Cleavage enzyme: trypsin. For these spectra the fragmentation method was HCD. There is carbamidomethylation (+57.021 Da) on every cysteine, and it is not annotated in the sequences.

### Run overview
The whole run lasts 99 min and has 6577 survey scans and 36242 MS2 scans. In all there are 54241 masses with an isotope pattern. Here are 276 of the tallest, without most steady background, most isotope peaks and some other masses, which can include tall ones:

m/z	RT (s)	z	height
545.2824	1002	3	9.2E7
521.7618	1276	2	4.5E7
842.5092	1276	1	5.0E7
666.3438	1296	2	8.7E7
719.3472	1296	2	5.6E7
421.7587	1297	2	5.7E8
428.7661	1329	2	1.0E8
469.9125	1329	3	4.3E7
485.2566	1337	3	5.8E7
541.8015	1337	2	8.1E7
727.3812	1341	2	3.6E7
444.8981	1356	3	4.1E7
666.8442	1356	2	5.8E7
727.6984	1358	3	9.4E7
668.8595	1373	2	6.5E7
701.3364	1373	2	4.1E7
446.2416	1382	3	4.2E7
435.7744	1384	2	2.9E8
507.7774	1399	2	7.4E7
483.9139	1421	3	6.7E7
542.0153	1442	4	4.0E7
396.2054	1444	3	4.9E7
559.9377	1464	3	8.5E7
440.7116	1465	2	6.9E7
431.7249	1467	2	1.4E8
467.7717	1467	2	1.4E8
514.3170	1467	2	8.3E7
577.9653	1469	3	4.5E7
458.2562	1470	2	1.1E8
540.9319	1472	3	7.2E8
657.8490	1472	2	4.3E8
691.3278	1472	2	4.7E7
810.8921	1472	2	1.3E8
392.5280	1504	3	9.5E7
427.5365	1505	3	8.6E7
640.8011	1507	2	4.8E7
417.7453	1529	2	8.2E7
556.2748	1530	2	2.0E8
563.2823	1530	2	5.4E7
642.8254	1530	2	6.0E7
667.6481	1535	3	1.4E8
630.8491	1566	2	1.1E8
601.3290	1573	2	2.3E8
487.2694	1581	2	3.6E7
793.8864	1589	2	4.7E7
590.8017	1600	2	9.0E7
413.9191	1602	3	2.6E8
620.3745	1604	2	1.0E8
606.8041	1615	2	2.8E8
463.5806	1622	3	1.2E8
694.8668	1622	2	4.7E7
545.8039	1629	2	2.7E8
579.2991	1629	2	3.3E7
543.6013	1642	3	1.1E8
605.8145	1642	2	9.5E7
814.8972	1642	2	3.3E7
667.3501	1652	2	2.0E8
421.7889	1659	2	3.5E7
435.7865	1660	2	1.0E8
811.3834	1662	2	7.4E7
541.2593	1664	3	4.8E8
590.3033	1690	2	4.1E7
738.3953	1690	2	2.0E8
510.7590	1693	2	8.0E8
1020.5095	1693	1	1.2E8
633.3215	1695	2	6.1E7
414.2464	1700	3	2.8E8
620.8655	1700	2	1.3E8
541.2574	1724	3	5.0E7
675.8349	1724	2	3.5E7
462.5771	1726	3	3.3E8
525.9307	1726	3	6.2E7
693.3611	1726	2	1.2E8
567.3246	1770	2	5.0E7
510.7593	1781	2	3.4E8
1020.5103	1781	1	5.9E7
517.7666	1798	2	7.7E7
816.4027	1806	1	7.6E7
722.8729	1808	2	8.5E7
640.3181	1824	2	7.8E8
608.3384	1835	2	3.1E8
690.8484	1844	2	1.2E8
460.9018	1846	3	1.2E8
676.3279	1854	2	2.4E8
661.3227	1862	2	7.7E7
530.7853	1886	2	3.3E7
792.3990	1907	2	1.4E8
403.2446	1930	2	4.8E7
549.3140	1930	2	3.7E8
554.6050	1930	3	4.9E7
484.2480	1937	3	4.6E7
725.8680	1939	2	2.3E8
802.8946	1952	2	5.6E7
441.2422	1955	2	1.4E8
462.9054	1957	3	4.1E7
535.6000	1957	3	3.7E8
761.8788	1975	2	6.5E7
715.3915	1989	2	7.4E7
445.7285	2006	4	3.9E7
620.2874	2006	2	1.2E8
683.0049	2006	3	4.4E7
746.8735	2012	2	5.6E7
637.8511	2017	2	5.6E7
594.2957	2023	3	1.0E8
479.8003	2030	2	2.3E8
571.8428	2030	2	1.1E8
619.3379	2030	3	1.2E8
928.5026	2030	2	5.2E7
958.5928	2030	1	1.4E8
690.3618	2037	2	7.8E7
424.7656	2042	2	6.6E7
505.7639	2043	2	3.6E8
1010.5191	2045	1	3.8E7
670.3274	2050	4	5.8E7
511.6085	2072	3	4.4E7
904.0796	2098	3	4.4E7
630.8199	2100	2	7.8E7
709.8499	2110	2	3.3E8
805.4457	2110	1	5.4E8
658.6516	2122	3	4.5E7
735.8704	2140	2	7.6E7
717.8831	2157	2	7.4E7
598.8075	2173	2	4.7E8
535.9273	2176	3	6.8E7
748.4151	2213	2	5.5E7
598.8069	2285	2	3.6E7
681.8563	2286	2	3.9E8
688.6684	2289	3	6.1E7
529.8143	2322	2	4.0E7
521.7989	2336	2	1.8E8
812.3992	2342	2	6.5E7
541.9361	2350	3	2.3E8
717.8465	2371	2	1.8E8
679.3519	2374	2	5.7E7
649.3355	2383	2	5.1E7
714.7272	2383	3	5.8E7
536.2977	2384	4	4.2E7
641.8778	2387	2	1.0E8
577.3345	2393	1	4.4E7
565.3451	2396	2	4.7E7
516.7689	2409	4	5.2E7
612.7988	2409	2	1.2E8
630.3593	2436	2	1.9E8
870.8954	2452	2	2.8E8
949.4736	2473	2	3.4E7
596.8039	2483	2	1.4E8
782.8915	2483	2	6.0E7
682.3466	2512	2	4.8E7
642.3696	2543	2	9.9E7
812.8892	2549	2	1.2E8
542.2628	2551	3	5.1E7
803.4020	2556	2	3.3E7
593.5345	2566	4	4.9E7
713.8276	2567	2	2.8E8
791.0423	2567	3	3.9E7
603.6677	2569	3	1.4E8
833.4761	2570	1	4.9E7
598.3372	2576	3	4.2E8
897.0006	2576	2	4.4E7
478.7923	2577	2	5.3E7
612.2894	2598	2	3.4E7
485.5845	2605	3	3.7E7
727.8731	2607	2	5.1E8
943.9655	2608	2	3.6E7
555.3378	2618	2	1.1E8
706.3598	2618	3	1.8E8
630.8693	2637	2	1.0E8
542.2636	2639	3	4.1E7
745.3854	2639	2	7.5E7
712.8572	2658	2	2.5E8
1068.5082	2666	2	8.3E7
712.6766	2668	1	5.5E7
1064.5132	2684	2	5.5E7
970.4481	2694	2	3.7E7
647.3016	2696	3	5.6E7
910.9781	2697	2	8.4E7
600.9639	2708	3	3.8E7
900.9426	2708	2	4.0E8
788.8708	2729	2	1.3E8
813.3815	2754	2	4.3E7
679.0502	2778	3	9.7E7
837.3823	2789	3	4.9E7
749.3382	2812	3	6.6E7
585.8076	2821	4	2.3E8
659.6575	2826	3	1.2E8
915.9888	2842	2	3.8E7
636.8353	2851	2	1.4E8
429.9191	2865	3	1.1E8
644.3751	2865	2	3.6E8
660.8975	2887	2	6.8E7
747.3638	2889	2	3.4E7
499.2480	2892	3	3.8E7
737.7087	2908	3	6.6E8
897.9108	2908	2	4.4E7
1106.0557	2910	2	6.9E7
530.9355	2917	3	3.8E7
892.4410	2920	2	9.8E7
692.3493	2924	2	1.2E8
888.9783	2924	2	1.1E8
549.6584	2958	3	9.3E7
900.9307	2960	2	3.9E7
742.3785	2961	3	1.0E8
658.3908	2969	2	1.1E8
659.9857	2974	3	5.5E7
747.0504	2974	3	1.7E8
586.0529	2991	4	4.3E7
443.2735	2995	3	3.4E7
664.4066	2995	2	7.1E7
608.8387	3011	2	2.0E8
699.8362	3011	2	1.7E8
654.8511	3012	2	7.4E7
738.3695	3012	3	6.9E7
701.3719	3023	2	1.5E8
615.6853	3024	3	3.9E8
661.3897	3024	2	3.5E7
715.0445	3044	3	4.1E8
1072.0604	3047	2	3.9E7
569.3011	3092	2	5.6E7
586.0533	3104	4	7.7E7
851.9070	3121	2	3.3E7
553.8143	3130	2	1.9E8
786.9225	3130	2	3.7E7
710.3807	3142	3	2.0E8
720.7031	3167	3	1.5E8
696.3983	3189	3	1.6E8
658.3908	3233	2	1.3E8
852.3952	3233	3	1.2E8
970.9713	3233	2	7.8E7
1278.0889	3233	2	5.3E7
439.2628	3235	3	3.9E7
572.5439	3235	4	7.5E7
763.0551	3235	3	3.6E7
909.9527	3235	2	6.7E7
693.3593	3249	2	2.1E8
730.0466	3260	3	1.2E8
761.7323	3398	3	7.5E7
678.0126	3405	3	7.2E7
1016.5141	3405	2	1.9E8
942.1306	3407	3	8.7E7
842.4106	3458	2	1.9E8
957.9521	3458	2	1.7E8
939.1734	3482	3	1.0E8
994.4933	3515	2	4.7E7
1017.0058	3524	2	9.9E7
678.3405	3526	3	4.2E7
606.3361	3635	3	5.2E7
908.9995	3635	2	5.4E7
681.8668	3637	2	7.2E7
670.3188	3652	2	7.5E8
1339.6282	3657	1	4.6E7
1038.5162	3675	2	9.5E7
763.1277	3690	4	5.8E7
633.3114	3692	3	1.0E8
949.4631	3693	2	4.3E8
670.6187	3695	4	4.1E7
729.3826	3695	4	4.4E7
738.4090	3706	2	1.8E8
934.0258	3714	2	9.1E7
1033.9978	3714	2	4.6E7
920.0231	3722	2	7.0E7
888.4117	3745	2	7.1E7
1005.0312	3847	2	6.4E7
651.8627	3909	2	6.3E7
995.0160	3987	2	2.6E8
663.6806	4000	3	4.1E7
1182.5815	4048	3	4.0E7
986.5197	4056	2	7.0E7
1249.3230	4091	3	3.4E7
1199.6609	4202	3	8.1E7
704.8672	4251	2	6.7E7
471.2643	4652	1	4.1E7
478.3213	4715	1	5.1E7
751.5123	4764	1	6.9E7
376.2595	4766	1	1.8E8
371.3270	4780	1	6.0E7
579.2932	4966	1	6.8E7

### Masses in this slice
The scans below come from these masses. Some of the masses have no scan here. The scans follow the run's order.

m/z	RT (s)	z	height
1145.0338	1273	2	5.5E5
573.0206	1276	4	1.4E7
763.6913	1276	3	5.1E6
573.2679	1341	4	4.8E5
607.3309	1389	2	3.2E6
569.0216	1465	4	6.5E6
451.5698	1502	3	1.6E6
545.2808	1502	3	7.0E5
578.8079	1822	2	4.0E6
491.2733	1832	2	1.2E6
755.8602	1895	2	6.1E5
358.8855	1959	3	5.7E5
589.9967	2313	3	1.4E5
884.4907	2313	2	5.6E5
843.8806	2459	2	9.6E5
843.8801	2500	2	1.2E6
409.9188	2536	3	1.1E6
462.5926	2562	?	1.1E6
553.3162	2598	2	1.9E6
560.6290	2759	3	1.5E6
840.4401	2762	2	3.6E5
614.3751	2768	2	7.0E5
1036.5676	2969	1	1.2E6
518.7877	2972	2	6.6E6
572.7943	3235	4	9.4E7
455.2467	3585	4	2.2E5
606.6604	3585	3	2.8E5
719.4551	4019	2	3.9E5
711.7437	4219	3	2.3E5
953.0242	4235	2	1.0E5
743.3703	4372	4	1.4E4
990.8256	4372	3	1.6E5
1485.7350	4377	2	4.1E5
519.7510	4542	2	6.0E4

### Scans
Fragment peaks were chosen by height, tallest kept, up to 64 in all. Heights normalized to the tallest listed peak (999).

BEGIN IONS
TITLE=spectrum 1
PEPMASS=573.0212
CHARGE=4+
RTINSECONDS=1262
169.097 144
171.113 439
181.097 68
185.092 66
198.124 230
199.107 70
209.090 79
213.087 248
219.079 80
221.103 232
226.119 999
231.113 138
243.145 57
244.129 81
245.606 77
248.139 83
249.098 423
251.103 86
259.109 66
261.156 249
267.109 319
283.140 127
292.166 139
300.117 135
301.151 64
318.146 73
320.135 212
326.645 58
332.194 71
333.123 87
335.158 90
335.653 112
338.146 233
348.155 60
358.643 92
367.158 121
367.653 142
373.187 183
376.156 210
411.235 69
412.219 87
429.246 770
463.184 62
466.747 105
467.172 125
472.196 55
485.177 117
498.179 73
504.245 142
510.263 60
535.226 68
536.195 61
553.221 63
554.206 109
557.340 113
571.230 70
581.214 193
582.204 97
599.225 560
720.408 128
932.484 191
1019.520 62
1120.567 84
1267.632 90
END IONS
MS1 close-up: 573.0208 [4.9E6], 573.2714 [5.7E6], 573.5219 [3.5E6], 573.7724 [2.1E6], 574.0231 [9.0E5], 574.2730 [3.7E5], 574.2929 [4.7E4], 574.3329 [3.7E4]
Peptide call: EHAM(+15.99)NPTPQFTSPDYKPANK [confident]
Explained peaks: 226.119 = int PQ; 429.246 = y4; 599.225 = b5; 171.113 = int PT-CO; 249.098 = b2-H2O; 267.109 = b2; 261.156 = y2; 213.087 = int PD; 338.146 = b3; 198.124 = int PQ-CO; 320.135 = b3-H2O; 581.214 = b5-H2O; 932.484 = y8; 373.187 = int PQF; 169.097 = int PA; 504.245 = int PDYK; 292.166 = int YK; 300.117 = b5(2+); 720.408 = y6; 283.140 = int PAN; 467.172 = b4-H2O; 485.177 = b4; 557.340 = y5; 466.747 = y8(2+); 582.204 = b5-NH3; 1267.632 = y11; 333.123 = int AM(+15.99)N; 412.219 = y4-NH3; 1120.567 = y10; 244.129 = y2-NH3; 219.079 = int AM(+15.99); 332.194 = y3; 571.230 = a5; 199.107 = int PT; 411.235 = y4-H2O; 535.226 = b5-CH4SO; 181.097 = int PT-H2O; 185.092 = int SP; 1019.520 = y9; 463.184 = int SPDY; 510.263 = y9(2+); 243.145 = y2-H2O

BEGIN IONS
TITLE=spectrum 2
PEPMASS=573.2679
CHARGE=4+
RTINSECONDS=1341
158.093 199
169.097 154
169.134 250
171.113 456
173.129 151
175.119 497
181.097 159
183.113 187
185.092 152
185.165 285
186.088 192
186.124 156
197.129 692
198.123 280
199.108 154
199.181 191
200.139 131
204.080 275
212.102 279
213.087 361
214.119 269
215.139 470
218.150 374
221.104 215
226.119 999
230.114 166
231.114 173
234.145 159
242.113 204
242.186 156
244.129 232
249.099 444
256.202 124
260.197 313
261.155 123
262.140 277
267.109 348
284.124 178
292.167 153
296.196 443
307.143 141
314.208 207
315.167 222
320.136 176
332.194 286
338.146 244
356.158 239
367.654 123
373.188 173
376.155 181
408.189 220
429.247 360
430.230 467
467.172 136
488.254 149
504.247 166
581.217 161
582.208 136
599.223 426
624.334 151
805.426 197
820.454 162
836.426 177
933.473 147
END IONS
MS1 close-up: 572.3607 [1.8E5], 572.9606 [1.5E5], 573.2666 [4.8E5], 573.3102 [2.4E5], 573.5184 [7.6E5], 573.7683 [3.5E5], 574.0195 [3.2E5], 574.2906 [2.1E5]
Peptide call: EHAM(+15.99)NPTPQFTSPDYKPAN(+0.98)K [possible]
Explained peaks: 430.230 = y4; 249.099 = b2-H2O; 599.223 = b5; 267.109 = b2; 262.140 = y2; 338.146 = b3; 244.129 = y2-H2O; 315.167 = y3-H2O; 320.136 = b3-H2O; 581.217 = b5-H2O; 933.473 = y8; 467.172 = b4-H2O

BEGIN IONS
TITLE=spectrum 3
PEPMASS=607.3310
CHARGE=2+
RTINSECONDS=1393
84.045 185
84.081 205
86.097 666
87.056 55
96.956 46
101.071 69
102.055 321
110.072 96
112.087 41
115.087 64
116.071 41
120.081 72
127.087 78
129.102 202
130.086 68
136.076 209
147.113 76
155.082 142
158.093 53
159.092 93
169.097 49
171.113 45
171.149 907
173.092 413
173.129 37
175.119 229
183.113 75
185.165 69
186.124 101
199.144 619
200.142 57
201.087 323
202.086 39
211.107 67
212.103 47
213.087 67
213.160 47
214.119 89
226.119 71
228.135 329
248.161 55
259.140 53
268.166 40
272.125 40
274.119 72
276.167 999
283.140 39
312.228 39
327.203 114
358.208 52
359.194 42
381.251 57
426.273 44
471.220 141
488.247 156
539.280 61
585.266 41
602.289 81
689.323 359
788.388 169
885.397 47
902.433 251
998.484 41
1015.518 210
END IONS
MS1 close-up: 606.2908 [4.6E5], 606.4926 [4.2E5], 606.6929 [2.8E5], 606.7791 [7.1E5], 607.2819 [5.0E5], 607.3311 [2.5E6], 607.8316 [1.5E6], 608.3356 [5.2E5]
Peptide call: VVLNVSNPDTR [confident]
Explained peaks: 276.167 = y2; 171.149 = a2; 86.097 = imm. L/I; 199.144 = b2; 689.323 = y6; 228.135 = int LN; 902.433 = y8; 175.119 = y1; 1015.518 = y9; 788.388 = y7; 488.247 = y4; 471.220 = y4-NH3; 327.203 = int VLN; 186.124 = int NV-CO; 214.119 = int NV; 602.289 = y5; 185.165 = int VL-CO; 213.087 = int PD; 87.056 = imm. N; 259.140 = y2-NH3; 158.093 = y1-NH3; 213.160 = int VL; 212.103 = int NP; 426.273 = b4; 585.266 = y5-NH3; 998.484 = y9-NH3; 112.087 = imm. R-NH3; 312.228 = b3

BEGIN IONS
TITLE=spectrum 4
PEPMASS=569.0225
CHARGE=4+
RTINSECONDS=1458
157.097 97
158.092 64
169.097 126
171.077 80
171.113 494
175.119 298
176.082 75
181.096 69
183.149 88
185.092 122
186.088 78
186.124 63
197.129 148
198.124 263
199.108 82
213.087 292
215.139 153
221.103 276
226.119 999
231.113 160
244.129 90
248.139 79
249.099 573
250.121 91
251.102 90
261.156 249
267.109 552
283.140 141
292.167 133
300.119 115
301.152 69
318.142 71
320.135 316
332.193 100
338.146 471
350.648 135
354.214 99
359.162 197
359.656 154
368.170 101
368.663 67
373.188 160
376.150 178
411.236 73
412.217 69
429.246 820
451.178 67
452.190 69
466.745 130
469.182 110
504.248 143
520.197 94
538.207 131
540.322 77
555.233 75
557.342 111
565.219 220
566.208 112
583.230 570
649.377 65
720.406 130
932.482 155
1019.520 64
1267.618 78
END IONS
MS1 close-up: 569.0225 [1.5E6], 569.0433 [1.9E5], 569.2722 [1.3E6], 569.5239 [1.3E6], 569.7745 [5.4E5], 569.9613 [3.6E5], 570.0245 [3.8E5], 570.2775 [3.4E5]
Relative to scan 1, the neutral mass is about 15.99 Da lighter. Shared peaks include scan 1's y2, y3, y4, y5, y6, y8, y8(2+) and y9. Shifted by that mass: scan 1's b4 to 469.182, b5 to 583.230.
Peptide call: EHAMNPTPQFTSPDYKPANK [confident]
Explained peaks: 226.119 = int PQ; 429.246 = y4; 249.099 = b2-H2O; 583.230 = b5; 267.109 = b2; 171.113 = int PT-CO; 338.146 = b3; 320.135 = b3-H2O; 213.087 = int PD; 198.124 = int PQ-CO; 261.156 = y2; 565.219 = b5-H2O; 376.150 = int PDY; 373.188 = int PQF; 932.482 = y8; 504.248 = int PDYK; 283.140 = int PAN; 292.167 = int YK; 720.406 = y6; 466.745 = y8(2+); 169.097 = int PA; 185.092 = int SP; 300.119 = int SPD; 566.208 = b5-NH3; 557.342 = y5; 469.182 = b4; 332.193 = y3; 157.097 = int SP-CO; 244.129 = y2-NH3; 199.108 = int PT; 186.088 = int AN; 555.233 = a5; 411.236 = y4-H2O; 181.096 = int PT-H2O; 412.217 = y4-NH3; 451.178 = b4-H2O; 1019.520 = y9; 158.092 = int AN-CO

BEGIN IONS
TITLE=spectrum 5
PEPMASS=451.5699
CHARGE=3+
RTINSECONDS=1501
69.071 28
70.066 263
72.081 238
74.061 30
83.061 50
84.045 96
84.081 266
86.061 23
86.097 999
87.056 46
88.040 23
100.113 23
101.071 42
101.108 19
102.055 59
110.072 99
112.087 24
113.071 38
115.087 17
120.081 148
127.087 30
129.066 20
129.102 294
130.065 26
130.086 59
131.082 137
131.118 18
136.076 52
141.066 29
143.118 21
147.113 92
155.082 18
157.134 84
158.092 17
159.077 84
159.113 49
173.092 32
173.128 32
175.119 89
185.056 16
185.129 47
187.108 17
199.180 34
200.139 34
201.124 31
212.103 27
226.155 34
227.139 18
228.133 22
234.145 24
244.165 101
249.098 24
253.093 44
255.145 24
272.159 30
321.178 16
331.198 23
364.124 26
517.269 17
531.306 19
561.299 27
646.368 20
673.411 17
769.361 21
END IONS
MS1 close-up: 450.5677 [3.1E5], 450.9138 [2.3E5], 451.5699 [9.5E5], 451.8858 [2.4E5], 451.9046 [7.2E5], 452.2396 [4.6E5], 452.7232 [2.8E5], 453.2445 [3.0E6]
Peptide call: ASALIQHDWSPK [probable]
Explained peaks: 86.097 = imm. L/I; 129.102 = y1-H2O; 84.081 = imm. K-NH3; 70.066 = imm. P; 131.082 = a2; 244.165 = y2; 110.072 = imm. H; 84.045 = imm. Q-NH3; 147.113 = y1; 159.077 = b2; 157.134 = int AL-CO; 130.086 = y1-NH3; 185.129 = int AL; 253.093 = int HD; 101.071 = imm. Q; 226.155 = y2-H2O; 74.061 = y1(2+); 272.159 = int SAL; 141.066 = b2-H2O; 212.103 = b3-H2O; 88.040 = imm. D; 331.198 = y3; 769.361 = y6; 101.108 = imm. K; 227.139 = y2-NH3

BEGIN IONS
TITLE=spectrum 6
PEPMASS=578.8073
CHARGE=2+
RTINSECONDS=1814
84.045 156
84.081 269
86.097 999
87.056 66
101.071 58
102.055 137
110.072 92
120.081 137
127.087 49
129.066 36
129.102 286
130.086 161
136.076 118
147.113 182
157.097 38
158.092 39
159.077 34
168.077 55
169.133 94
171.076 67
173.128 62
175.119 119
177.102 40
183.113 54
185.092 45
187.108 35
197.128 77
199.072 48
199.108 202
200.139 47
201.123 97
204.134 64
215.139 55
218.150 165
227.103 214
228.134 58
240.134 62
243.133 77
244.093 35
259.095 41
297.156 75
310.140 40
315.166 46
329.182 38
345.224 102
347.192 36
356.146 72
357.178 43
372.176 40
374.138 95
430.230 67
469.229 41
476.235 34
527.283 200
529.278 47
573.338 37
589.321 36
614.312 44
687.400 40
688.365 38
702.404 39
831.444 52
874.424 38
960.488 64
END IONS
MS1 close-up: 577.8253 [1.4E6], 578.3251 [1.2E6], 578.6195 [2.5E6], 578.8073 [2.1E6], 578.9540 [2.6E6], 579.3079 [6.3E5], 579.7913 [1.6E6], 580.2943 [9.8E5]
Peptide call: VPEELLEEAK [confident]
Explained peaks: 86.097 = imm. L/I; 129.102 = y1-H2O; 84.081 = imm. K-NH3; 147.113 = y1; 218.150 = y2; 130.086 = y1-NH3; 84.045 = imm. E-H2O; 102.055 = imm. E; 201.123 = y2-NH3; 169.133 = a2; 197.128 = b2; 356.146 = int PEE; 960.488 = y8; 831.444 = y7; 200.139 = y2-H2O; 529.278 = y9(2+); 469.229 = int PEEL; 372.176 = int EEL; 702.404 = y6; 329.182 = y3-H2O; 589.321 = y5; 347.192 = y3; 476.235 = y4

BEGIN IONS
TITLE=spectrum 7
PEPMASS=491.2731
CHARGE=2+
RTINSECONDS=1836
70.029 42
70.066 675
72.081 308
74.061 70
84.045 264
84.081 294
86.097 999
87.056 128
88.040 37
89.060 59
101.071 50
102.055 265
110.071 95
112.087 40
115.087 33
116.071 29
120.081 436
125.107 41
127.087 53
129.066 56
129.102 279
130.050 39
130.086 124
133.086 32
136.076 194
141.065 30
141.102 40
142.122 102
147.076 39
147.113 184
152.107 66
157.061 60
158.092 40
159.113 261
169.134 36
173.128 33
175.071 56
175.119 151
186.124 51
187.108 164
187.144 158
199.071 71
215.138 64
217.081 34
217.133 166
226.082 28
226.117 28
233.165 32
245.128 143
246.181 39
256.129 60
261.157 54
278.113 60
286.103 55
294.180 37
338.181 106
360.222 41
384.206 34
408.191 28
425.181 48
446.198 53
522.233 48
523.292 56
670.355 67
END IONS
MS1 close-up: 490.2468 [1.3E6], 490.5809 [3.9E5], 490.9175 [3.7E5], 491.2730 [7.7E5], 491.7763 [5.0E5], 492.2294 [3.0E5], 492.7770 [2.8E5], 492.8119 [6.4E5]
Peptide call: LTPFYNVK [probable]
Explained peaks: 86.097 = imm. L/I; 70.066 = imm. P; 120.081 = imm. F; 72.081 = imm. V; 84.081 = imm. K-NH3; 129.102 = y1-H2O; 136.076 = imm. Y; 147.113 = y1; 217.133 = int PF-CO; 187.144 = a2; 245.128 = int PF; 87.056 = imm. N; 130.086 = y1-NH3; 74.061 = imm. T; 670.355 = y5; 215.138 = b2; 278.113 = int YN; 523.292 = y4; 425.181 = int FYN; 522.233 = int PFYN; 360.222 = y3; 246.181 = y2; 294.180 = b3-H2O; 384.206 = y6(2+); 408.191 = int PFY

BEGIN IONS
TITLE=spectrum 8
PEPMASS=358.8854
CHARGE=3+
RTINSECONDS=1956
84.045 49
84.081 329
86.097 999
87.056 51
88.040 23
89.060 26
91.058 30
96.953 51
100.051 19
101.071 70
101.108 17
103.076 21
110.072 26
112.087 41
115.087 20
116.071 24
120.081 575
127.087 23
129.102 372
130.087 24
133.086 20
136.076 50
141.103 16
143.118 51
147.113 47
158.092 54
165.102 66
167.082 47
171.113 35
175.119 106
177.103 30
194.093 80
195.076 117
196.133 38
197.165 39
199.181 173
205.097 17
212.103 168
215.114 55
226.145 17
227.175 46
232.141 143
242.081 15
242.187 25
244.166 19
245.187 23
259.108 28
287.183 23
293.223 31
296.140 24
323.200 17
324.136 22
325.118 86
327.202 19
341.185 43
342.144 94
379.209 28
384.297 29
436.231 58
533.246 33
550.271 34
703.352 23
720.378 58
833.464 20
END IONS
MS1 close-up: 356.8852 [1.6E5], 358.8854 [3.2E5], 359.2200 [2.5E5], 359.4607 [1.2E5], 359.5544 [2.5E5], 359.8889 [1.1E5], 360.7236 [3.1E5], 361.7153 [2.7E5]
Peptide call: IKIGINGFGR [probable]
Explained peaks: 86.097 = imm. L/I; 120.081 = imm. F; 84.081 = imm. K-NH3; 232.141 = y2; 175.119 = y1; 436.231 = y4; 720.378 = y7; 215.114 = y2-NH3; 158.092 = y1-NH3; 87.056 = imm. N; 143.118 = int IG-CO; 112.087 = imm. R-NH3; 171.113 = int IG; 550.271 = y5; 533.246 = y5-NH3; 177.103 = int GF-CO; 379.209 = y3; 242.187 = b2; 703.352 = y7-NH3; 833.464 = y8; 101.108 = imm. K; 205.097 = int GF

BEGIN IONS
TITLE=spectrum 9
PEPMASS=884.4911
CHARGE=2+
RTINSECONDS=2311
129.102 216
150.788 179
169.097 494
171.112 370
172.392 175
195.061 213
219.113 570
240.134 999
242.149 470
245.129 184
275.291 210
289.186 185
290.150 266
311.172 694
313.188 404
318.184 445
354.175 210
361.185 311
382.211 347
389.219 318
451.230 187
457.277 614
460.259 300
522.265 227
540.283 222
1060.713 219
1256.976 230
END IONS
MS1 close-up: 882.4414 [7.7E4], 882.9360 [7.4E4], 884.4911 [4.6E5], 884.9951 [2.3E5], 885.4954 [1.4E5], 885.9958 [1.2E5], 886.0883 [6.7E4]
Peptide call: FAVAAVAAPAAASAAAPAAAK [probable]
Explained peaks: 240.134 = int AAP; 311.172 = int AAPA; 457.277 = y5; 219.113 = b2; 242.149 = int AVA; 318.184 = b3; 313.188 = int AVAA; 389.219 = b4; 460.259 = b5; 129.102 = y1-H2O; 289.186 = y3

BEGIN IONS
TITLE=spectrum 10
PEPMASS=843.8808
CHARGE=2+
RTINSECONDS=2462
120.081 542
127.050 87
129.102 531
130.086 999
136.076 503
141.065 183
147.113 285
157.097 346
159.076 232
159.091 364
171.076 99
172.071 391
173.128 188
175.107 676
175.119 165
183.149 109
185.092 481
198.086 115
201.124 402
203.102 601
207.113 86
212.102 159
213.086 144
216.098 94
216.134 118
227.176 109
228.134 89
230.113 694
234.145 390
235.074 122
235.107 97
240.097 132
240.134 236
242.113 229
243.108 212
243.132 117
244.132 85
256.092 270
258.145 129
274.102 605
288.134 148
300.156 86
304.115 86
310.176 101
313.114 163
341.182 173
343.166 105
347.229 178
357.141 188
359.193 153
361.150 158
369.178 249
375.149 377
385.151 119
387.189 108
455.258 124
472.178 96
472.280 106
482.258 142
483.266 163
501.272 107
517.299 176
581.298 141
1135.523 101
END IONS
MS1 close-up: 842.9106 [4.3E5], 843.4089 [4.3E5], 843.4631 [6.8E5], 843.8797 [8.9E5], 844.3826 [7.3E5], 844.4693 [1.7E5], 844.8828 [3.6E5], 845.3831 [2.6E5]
Peptide call: TTGDISDTWESM(+15.99)ISK [probable]
Explained peaks: 130.086 = y1-NH3; 175.107 = a2; 274.102 = int TGD; 203.102 = b2; 129.102 = y1-H2O; 185.092 = b2-H2O; 234.145 = y2; 375.149 = b4; 159.091 = imm. W; 147.113 = y1; 256.092 = int TGD-H2O; 242.113 = b3-H2O; 357.141 = b4-H2O; 347.229 = y3; 517.299 = y5-CH4SO; 581.298 = y5; 216.134 = y2-H2O; 387.189 = int TGDI; 1135.523 = y10-CH4SO; 304.115 = int SDT

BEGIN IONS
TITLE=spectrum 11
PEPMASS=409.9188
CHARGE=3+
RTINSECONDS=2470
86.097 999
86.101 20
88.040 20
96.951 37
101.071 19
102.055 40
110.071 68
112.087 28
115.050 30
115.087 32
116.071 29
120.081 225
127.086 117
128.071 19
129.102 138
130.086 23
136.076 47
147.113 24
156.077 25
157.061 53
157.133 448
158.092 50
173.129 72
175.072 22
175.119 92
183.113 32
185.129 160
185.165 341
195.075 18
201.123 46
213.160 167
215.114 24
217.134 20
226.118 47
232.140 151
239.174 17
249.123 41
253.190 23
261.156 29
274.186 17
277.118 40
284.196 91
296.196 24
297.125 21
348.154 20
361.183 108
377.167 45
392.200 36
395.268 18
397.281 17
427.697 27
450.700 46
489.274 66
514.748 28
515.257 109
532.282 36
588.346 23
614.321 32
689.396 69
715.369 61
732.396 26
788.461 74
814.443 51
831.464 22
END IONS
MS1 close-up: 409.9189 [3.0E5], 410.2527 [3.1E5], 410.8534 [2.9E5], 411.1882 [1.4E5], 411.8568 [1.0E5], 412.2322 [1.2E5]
Peptide call: AIVIVTVK(+43.01)EGR [probable]
Explained peaks: 86.097 = imm. L/I; 157.133 = a2; 185.165 = int IV-CO; 213.160 = int IV; 185.129 = b2; 232.140 = y2; 515.257 = y4-NH3; 361.183 = y3; 175.119 = y1; 284.196 = b3; 173.129 = int VT-CO; 715.369 = y6-NH3; 814.443 = y7-NH3; 158.092 = y1-NH3; 201.123 = int VT; 102.055 = imm. E; 532.282 = y4; 183.113 = int VT-H2O; 614.321 = y5-NH3; 112.087 = imm. R-NH3; 732.396 = y6; 215.114 = y2-NH3; 831.464 = y7; 397.281 = b4

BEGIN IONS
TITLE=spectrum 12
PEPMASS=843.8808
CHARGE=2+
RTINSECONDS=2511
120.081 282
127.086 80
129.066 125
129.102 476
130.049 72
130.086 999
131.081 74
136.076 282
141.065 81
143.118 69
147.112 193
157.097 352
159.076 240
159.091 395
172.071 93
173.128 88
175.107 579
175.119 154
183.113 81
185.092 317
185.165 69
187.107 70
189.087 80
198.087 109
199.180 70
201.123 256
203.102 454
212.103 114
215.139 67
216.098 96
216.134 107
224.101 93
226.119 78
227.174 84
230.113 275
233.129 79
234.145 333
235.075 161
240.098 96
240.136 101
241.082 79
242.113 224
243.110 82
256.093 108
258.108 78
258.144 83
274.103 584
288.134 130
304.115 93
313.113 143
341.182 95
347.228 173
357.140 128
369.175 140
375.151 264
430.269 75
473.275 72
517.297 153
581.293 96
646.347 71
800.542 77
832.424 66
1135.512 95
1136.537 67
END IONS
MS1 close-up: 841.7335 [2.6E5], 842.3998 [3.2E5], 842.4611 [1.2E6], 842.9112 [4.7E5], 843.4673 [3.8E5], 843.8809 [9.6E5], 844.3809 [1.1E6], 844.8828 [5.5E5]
The same precursor as scan 10. Shared peaks include that scan's b2, b4, y1, y2, y3 and y5.
Peptide call: TTGDISDTWESM(+15.99)ISK [probable]
Explained peaks: 130.086 = y1-NH3; 274.103 = int TGD; 175.107 = a2; 129.102 = y1-H2O; 203.102 = b2; 159.091 = imm. W; 234.145 = y2; 185.092 = b2-H2O; 375.151 = b4; 242.113 = b3-H2O; 147.112 = y1; 347.228 = y3; 517.297 = y5-CH4SO; 357.140 = b4-H2O; 256.093 = int TGD-H2O; 216.134 = y2-H2O; 581.293 = y5; 304.115 = int SDT; 430.269 = y4-CH4SO; 832.424 = y7-CH4SO

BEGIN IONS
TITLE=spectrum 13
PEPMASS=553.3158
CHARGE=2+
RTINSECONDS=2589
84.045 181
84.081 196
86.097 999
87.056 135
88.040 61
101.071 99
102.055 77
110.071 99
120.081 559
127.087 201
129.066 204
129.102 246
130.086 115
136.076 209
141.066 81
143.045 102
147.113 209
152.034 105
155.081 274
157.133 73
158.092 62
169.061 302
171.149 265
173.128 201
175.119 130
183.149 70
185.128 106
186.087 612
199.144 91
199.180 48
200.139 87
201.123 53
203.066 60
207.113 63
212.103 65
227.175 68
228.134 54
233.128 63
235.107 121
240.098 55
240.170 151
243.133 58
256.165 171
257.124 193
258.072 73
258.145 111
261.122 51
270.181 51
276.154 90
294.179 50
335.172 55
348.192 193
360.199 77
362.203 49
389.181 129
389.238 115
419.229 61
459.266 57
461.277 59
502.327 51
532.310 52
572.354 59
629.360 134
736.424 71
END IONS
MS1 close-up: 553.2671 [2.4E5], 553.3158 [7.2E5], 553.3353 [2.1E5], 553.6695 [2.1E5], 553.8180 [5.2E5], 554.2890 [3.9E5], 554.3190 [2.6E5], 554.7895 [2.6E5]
Peptide call: GQALAYLLEK [confident]
Explained peaks: 86.097 = imm. L/I; 186.087 = b2; 169.061 = b2-NH3; 129.102 = y1-H2O; 136.076 = imm. Y; 147.113 = y1; 84.081 = imm. K-NH3; 257.124 = b3; 348.192 = int LAY; 84.045 = imm. E-H2O; 256.165 = int ALA; 130.086 = y1-NH3; 389.238 = y3; 258.145 = y2-H2O; 101.071 = imm. Q; 276.154 = y2; 360.199 = y6-NH3(2+); 102.055 = imm. E; 736.424 = y6; 158.092 = a2; 419.229 = int ALAY; 461.277 = int LAYL; 240.098 = b3-NH3; 502.327 = y4

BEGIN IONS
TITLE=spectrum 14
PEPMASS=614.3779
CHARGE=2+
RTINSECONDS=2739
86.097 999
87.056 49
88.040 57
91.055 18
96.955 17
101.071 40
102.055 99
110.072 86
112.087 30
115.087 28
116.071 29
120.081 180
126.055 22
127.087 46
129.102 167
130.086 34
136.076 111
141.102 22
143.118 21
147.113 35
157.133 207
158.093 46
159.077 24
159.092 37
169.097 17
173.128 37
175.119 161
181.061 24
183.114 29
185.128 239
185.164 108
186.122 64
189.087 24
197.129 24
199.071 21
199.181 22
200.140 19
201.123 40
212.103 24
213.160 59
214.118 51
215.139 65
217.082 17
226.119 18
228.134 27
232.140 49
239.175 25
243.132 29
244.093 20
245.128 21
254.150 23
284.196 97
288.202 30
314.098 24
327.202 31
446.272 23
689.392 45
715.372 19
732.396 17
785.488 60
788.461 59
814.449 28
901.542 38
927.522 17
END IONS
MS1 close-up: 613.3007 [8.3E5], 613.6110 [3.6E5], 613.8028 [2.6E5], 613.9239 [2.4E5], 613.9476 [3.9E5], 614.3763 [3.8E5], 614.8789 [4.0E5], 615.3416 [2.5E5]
Peptide call: (+43.01)-AIVIVTVKEGR [unlikely] / AIVIVTVK(+43.01)EGR [unlikely]
The site of the modification is ambiguous.
Explained peaks, assuming the first: 86.097 = imm. L/I; 175.119 = y1; 102.055 = imm. E; 788.461 = y7; 87.056 = a1; 232.140 = y2; 158.093 = y1-NH3; 689.392 = y6; 901.542 = y8; 327.202 = b3; 112.087 = imm. R-NH3; 228.134 = b2; 200.140 = a2

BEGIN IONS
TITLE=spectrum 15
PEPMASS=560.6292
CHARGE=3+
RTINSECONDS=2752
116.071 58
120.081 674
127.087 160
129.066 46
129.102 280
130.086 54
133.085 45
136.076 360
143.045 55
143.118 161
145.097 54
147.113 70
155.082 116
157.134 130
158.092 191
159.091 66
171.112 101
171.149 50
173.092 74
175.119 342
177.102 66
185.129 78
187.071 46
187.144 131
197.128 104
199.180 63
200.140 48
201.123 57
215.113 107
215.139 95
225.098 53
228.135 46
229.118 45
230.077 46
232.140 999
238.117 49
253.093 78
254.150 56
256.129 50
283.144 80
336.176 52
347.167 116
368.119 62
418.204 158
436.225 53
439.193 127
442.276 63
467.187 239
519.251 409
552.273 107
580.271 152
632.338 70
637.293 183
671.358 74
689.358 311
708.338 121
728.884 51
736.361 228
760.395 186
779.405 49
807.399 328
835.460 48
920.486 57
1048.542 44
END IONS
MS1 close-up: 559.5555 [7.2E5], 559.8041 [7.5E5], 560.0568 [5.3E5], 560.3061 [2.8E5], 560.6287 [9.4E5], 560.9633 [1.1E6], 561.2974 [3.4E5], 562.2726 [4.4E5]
Peptide call: VDDHIGVAIAGLTADGR [confident]
Explained peaks: 232.140 = y2; 519.251 = y5; 175.119 = y1; 807.399 = b8; 689.358 = y7; 467.187 = b4; 736.361 = b7; 158.092 = y1-NH3; 760.395 = y8; 637.293 = b6; 143.118 = int IG-CO; 418.204 = y4; 580.271 = b5; 187.144 = int LT-CO; 157.134 = int AI-CO; 439.193 = a4; 347.167 = y3; 155.082 = int TA-H2O; 215.113 = y2-NH3; 552.273 = a5; 197.128 = int LT-H2O; 171.112 = int IG; 215.139 = int LT; 185.129 = int AI; 253.093 = int DH; 173.092 = int TA; 632.338 = y6; 368.119 = int DDH; 920.486 = b9; 145.097 = int TA-CO; 225.098 = int DH-CO; 336.176 = y7-H2O(2+); 779.405 = a8; 129.066 = int AG; 228.135 = int GVA; 187.071 = int AD; 1048.542 = b11

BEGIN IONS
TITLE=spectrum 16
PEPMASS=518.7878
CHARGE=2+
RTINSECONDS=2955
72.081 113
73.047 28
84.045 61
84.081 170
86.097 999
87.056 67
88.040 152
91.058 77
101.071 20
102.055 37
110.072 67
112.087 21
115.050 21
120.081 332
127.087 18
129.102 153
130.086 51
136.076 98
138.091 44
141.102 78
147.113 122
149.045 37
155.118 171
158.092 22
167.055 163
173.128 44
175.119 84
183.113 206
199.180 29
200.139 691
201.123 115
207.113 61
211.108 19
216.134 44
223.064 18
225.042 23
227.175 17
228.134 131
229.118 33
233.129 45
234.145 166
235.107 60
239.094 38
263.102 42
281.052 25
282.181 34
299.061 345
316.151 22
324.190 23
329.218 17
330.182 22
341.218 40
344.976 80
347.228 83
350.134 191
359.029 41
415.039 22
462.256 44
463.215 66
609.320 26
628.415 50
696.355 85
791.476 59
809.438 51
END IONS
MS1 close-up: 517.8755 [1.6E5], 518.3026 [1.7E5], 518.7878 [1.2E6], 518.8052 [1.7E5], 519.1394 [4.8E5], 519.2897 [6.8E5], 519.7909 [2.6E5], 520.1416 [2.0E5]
Peptide call: NLLSFDLSK [confident]
Explained peaks: 86.097 = imm. L/I; 200.139 = a2; 120.081 = imm. F; 183.113 = int LS-H2O; 350.134 = int SFD; 84.081 = imm. K-NH3; 234.145 = y2; 129.102 = y1-H2O; 88.040 = imm. D; 228.134 = b2; 147.113 = y1; 201.123 = int LS; 696.355 = y6; 347.228 = y3; 87.056 = a1; 463.215 = int LSFD; 207.113 = int SF-CO; 235.107 = int SF; 130.086 = y1-NH3; 809.438 = y7; 173.128 = int LS-CO; 216.134 = y2-H2O; 462.256 = y4; 263.102 = int FD; 341.218 = b3; 229.118 = int DL; 199.180 = int LL-CO; 609.320 = y5; 324.190 = b3-NH3; 316.151 = int DLS; 211.108 = b2-NH3; 329.218 = y3-H2O; 227.175 = int LL

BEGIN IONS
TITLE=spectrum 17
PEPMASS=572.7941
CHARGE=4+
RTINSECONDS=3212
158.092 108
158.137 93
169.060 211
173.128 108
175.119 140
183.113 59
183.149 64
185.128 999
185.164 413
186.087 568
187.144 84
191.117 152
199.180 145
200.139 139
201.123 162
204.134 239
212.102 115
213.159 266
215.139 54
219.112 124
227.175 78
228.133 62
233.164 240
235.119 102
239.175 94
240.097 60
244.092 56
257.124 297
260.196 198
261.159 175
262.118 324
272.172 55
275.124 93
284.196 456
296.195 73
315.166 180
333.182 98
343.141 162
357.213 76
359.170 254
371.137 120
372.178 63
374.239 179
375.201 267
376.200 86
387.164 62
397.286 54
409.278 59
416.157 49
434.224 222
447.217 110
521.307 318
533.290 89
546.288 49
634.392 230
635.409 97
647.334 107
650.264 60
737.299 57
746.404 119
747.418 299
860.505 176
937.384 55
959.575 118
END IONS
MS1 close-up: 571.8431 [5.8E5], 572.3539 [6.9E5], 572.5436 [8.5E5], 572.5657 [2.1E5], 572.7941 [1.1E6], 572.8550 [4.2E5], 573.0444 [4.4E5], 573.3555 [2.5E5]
Peptide call: unidentified

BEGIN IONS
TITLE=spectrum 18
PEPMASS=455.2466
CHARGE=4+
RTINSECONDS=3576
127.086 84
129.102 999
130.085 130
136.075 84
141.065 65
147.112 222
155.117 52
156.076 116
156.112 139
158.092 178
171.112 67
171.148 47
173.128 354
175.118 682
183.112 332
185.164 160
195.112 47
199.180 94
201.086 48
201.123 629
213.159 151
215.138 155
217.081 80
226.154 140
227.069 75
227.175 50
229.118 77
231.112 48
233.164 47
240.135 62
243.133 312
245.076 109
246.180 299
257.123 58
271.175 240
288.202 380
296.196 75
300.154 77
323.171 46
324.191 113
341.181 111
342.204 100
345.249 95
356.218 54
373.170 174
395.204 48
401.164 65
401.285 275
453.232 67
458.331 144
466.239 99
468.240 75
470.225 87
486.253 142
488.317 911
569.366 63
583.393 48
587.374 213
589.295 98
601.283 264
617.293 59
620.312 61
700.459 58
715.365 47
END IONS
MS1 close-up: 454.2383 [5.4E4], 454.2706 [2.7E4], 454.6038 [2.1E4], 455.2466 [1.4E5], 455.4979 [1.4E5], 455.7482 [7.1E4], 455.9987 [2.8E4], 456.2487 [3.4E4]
Peptide call: DLKEDPKDEFLSLLR [confident]
Explained peaks: 488.317 = y4; 175.118 = y1; 201.123 = a2; 288.202 = y2; 401.285 = y3; 601.283 = b5; 271.175 = y2-NH3; 158.092 = y1-NH3; 373.170 = int KED; 486.253 = b4; 341.181 = int DPK; 470.225 = int KEDP; 229.118 = b2; 468.240 = b4-H2O; 617.293 = int PKDEF; 583.393 = y5-H2O

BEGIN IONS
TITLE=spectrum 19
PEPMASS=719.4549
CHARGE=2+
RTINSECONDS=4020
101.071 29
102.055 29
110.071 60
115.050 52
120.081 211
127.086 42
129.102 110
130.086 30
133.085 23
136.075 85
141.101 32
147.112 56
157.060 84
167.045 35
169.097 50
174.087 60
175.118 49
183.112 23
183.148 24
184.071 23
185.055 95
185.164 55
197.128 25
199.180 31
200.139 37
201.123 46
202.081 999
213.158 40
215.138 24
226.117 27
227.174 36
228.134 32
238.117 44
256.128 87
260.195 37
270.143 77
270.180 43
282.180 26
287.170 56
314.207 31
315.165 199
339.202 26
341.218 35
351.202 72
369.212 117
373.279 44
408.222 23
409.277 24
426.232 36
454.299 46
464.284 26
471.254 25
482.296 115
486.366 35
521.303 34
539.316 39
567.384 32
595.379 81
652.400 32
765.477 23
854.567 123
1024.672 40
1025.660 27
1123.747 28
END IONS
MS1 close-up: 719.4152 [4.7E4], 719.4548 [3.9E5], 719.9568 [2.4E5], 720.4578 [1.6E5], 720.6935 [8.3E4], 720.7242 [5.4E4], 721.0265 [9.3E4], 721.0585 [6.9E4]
Peptide call: SNIVGLPASLLLLK [confident]
Explained peaks: 202.081 = b2; 315.165 = b3; 854.567 = y8; 369.212 = int LPAS; 482.296 = int PASLL; 129.102 = y1-H2O; 185.055 = b2-NH3; 256.128 = int PAS; 595.379 = int PASLLL; 174.087 = a2; 147.112 = y1; 287.170 = a3; 185.164 = int IV-CO; 169.097 = int PA; 201.123 = int SL; 238.117 = int PAS-H2O; 373.279 = y3; 270.180 = int IVG; 1024.672 = y10; 213.158 = int IV; 200.139 = int NI-CO; 260.195 = y2; 227.174 = int LL; 486.366 = y4; 141.101 = int PA-CO; 228.134 = int NI; 199.180 = int LL-CO; 314.207 = int SLL; 130.086 = y1-NH3; 1123.747 = y11; 339.202 = int GLPA; 282.180 = int LPA; 471.254 = b5; 184.071 = b2-H2O; 183.112 = int SL-H2O

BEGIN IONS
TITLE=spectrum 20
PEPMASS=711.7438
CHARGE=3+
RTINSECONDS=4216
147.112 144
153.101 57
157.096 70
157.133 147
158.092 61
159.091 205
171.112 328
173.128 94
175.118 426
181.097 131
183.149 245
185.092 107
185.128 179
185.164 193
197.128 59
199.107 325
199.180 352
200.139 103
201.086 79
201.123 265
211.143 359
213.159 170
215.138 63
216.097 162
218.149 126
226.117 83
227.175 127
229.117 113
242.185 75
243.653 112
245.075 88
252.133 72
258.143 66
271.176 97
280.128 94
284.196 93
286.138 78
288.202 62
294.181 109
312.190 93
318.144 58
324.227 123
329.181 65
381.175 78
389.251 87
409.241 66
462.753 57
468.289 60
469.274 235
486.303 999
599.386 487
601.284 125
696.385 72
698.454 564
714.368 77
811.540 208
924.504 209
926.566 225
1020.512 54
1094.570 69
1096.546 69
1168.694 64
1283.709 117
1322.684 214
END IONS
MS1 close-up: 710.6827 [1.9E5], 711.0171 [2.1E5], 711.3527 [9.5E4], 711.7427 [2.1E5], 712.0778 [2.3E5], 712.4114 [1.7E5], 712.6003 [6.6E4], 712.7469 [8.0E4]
Peptide call: (+42.01)-ASPTPLLKDELDIVIPTIR [confident]
Explained peaks: 486.303 = y4; 698.454 = y6; 599.386 = y5; 175.118 = y1; 211.143 = int PL; 199.180 = int LL-CO; 171.112 = int PT-CO; 199.107 = int PT; 201.123 = int LD-CO; 183.149 = int PL-CO; 469.274 = y4-NH3; 926.566 = y8; 1322.684 = b12; 811.540 = y7; 185.164 = int IV-CO; 213.159 = int IV; 181.097 = int PT-H2O; 227.175 = int LL; 324.227 = int PLL; 1283.709 = y11; 229.117 = int LD; 243.653 = y4(2+); 294.181 = int TPL-H2O; 185.092 = int SP; 271.176 = y2-NH3; 280.128 = b3-H2O; 312.190 = int TPL; 245.075 = int DE; 389.251 = y3; 201.086 = b2; 381.175 = b4-H2O; 286.138 = int SPT; 242.185 = int LK; 157.096 = int SP-CO; 1094.570 = b10; 409.241 = int PTPL; 1168.694 = y10; 215.138 = int TI; 288.202 = y2; 158.092 = y1-NH3; 468.289 = y4-H2O; 197.128 = int TI-H2O

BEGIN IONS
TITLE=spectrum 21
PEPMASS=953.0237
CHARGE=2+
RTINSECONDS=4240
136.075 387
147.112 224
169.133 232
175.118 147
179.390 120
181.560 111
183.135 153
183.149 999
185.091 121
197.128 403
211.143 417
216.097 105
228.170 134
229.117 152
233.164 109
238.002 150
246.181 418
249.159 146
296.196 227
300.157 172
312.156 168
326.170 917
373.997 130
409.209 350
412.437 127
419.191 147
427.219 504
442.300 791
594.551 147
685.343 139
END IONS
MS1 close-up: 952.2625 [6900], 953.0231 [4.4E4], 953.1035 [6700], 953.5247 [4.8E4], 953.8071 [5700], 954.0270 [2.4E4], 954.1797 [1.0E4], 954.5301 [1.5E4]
Peptide call: PLDTIYSNFIDALPVVK [probable]
Explained peaks: 183.149 = a2; 326.170 = b3; 442.300 = y4; 427.219 = b4; 246.181 = y2; 211.143 = b2; 197.128 = int PV; 136.075 = imm. Y; 409.209 = b4-H2O; 169.133 = int PV-CO; 296.196 = int PVV; 147.112 = y1; 300.157 = int IDA; 229.117 = int LD; 228.170 = y2-H2O

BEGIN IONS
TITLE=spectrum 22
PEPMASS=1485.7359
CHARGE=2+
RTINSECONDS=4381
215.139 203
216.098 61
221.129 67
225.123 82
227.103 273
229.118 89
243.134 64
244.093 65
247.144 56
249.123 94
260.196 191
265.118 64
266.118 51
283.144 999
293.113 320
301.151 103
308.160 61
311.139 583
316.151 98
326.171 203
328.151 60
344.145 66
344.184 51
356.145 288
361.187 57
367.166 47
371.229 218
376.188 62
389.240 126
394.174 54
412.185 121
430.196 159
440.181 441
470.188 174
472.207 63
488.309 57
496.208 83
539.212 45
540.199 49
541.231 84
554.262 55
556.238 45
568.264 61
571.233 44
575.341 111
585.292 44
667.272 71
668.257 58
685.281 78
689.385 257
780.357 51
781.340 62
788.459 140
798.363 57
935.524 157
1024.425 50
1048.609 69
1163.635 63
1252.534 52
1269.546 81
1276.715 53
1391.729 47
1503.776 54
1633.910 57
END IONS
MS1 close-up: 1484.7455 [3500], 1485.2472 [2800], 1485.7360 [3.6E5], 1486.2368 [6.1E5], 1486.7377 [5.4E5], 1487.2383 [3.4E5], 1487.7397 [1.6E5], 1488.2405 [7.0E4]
Peptide call: FYEITPEENSQLQDLDIFVNSVEIK [confident]
Explained peaks: 283.144 = a2; 311.139 = b2; 440.181 = b3; 293.113 = int YE; 356.145 = int PEE; 227.103 = int PE; 689.385 = y6; 371.229 = y3-H2O; 215.139 = int IT; 326.171 = int EIT-H2O; 260.196 = y2; 470.188 = int PEEN; 430.196 = int NSVE; 935.524 = y8; 788.459 = y7; 389.240 = y3; 412.185 = a3; 575.341 = y5; 301.151 = int VNS; 316.151 = int SVE; 229.118 = int DL; 225.123 = int EI-H2O; 685.281 = int PEENSQ; 1048.609 = y9; 344.145 = int DLD; 244.093 = int EN; 243.134 = int EI; 265.118 = int YE-CO; 1163.635 = y10; 472.207 = int QDLD; 376.188 = int DIF; 216.098 = int SQ; 328.151 = int TPE; 488.309 = y4; 361.187 = int FVN; 247.144 = int FV; 1276.715 = y11; 344.184 = int EIT; 1391.729 = y12

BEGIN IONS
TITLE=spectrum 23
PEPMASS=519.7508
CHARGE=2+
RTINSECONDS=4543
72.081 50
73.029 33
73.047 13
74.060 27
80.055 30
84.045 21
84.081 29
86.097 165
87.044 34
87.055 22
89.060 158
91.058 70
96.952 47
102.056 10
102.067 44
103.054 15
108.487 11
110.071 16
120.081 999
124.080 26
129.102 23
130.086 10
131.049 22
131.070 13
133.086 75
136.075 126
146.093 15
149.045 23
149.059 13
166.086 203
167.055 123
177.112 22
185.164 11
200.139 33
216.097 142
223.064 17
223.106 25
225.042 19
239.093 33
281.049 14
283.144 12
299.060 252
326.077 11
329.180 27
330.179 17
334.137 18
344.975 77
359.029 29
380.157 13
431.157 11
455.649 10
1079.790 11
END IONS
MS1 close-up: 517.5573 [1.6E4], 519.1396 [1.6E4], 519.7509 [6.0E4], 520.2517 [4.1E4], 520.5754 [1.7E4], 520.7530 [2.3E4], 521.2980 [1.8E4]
Peptide call: none found

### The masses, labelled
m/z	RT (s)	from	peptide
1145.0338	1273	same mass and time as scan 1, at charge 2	EHAM(+15.99)NPTPQFTSPDYKPANK
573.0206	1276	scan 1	EHAM(+15.99)NPTPQFTSPDYKPANK
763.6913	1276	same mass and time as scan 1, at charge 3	EHAM(+15.99)NPTPQFTSPDYKPANK
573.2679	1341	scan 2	EHAM(+15.99)NPTPQFTSPDYKPAN(+0.98)K (only a guess)
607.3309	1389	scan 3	VVLNVSNPDTR
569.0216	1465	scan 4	EHAMNPTPQFTSPDYKPANK
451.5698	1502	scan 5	ASALIQHDWSPK
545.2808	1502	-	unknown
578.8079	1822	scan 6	VPEELLEEAK
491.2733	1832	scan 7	LTPFYNVK
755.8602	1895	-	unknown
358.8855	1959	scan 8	IKIGINGFGR
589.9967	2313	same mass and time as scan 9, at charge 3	FAVAAVAAPAAASAAAPAAAK
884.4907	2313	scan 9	FAVAAVAAPAAASAAAPAAAK
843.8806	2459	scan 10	TTGDISDTWESM(+15.99)ISK
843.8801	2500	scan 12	TTGDISDTWESM(+15.99)ISK
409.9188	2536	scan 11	AIVIVTVK(+43.01)EGR
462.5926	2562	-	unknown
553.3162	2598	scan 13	GQALAYLLEK
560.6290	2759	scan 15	VDDHIGVAIAGLTADGR
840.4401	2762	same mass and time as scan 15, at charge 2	VDDHIGVAIAGLTADGR
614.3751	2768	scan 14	(+43.01)-AIVIVTVKEGR (only a guess)
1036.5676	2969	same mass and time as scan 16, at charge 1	NLLSFDLSK
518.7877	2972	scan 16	NLLSFDLSK
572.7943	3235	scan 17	unknown
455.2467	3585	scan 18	DLKEDPKDEFLSLLR
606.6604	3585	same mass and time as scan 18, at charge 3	DLKEDPKDEFLSLLR
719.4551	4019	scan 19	SNIVGLPASLLLLK
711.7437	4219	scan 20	(+42.01)-ASPTPLLKDELDIVIPTIR
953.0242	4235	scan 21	PLDTIYSNFIDALPVVK
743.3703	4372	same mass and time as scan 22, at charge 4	FYEITPEENSQLQDLDIFVNSVEIK
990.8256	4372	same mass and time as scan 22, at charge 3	FYEITPEENSQLQDLDIFVNSVEIK
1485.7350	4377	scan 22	FYEITPEENSQLQDLDIFVNSVEIK
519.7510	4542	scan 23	unknown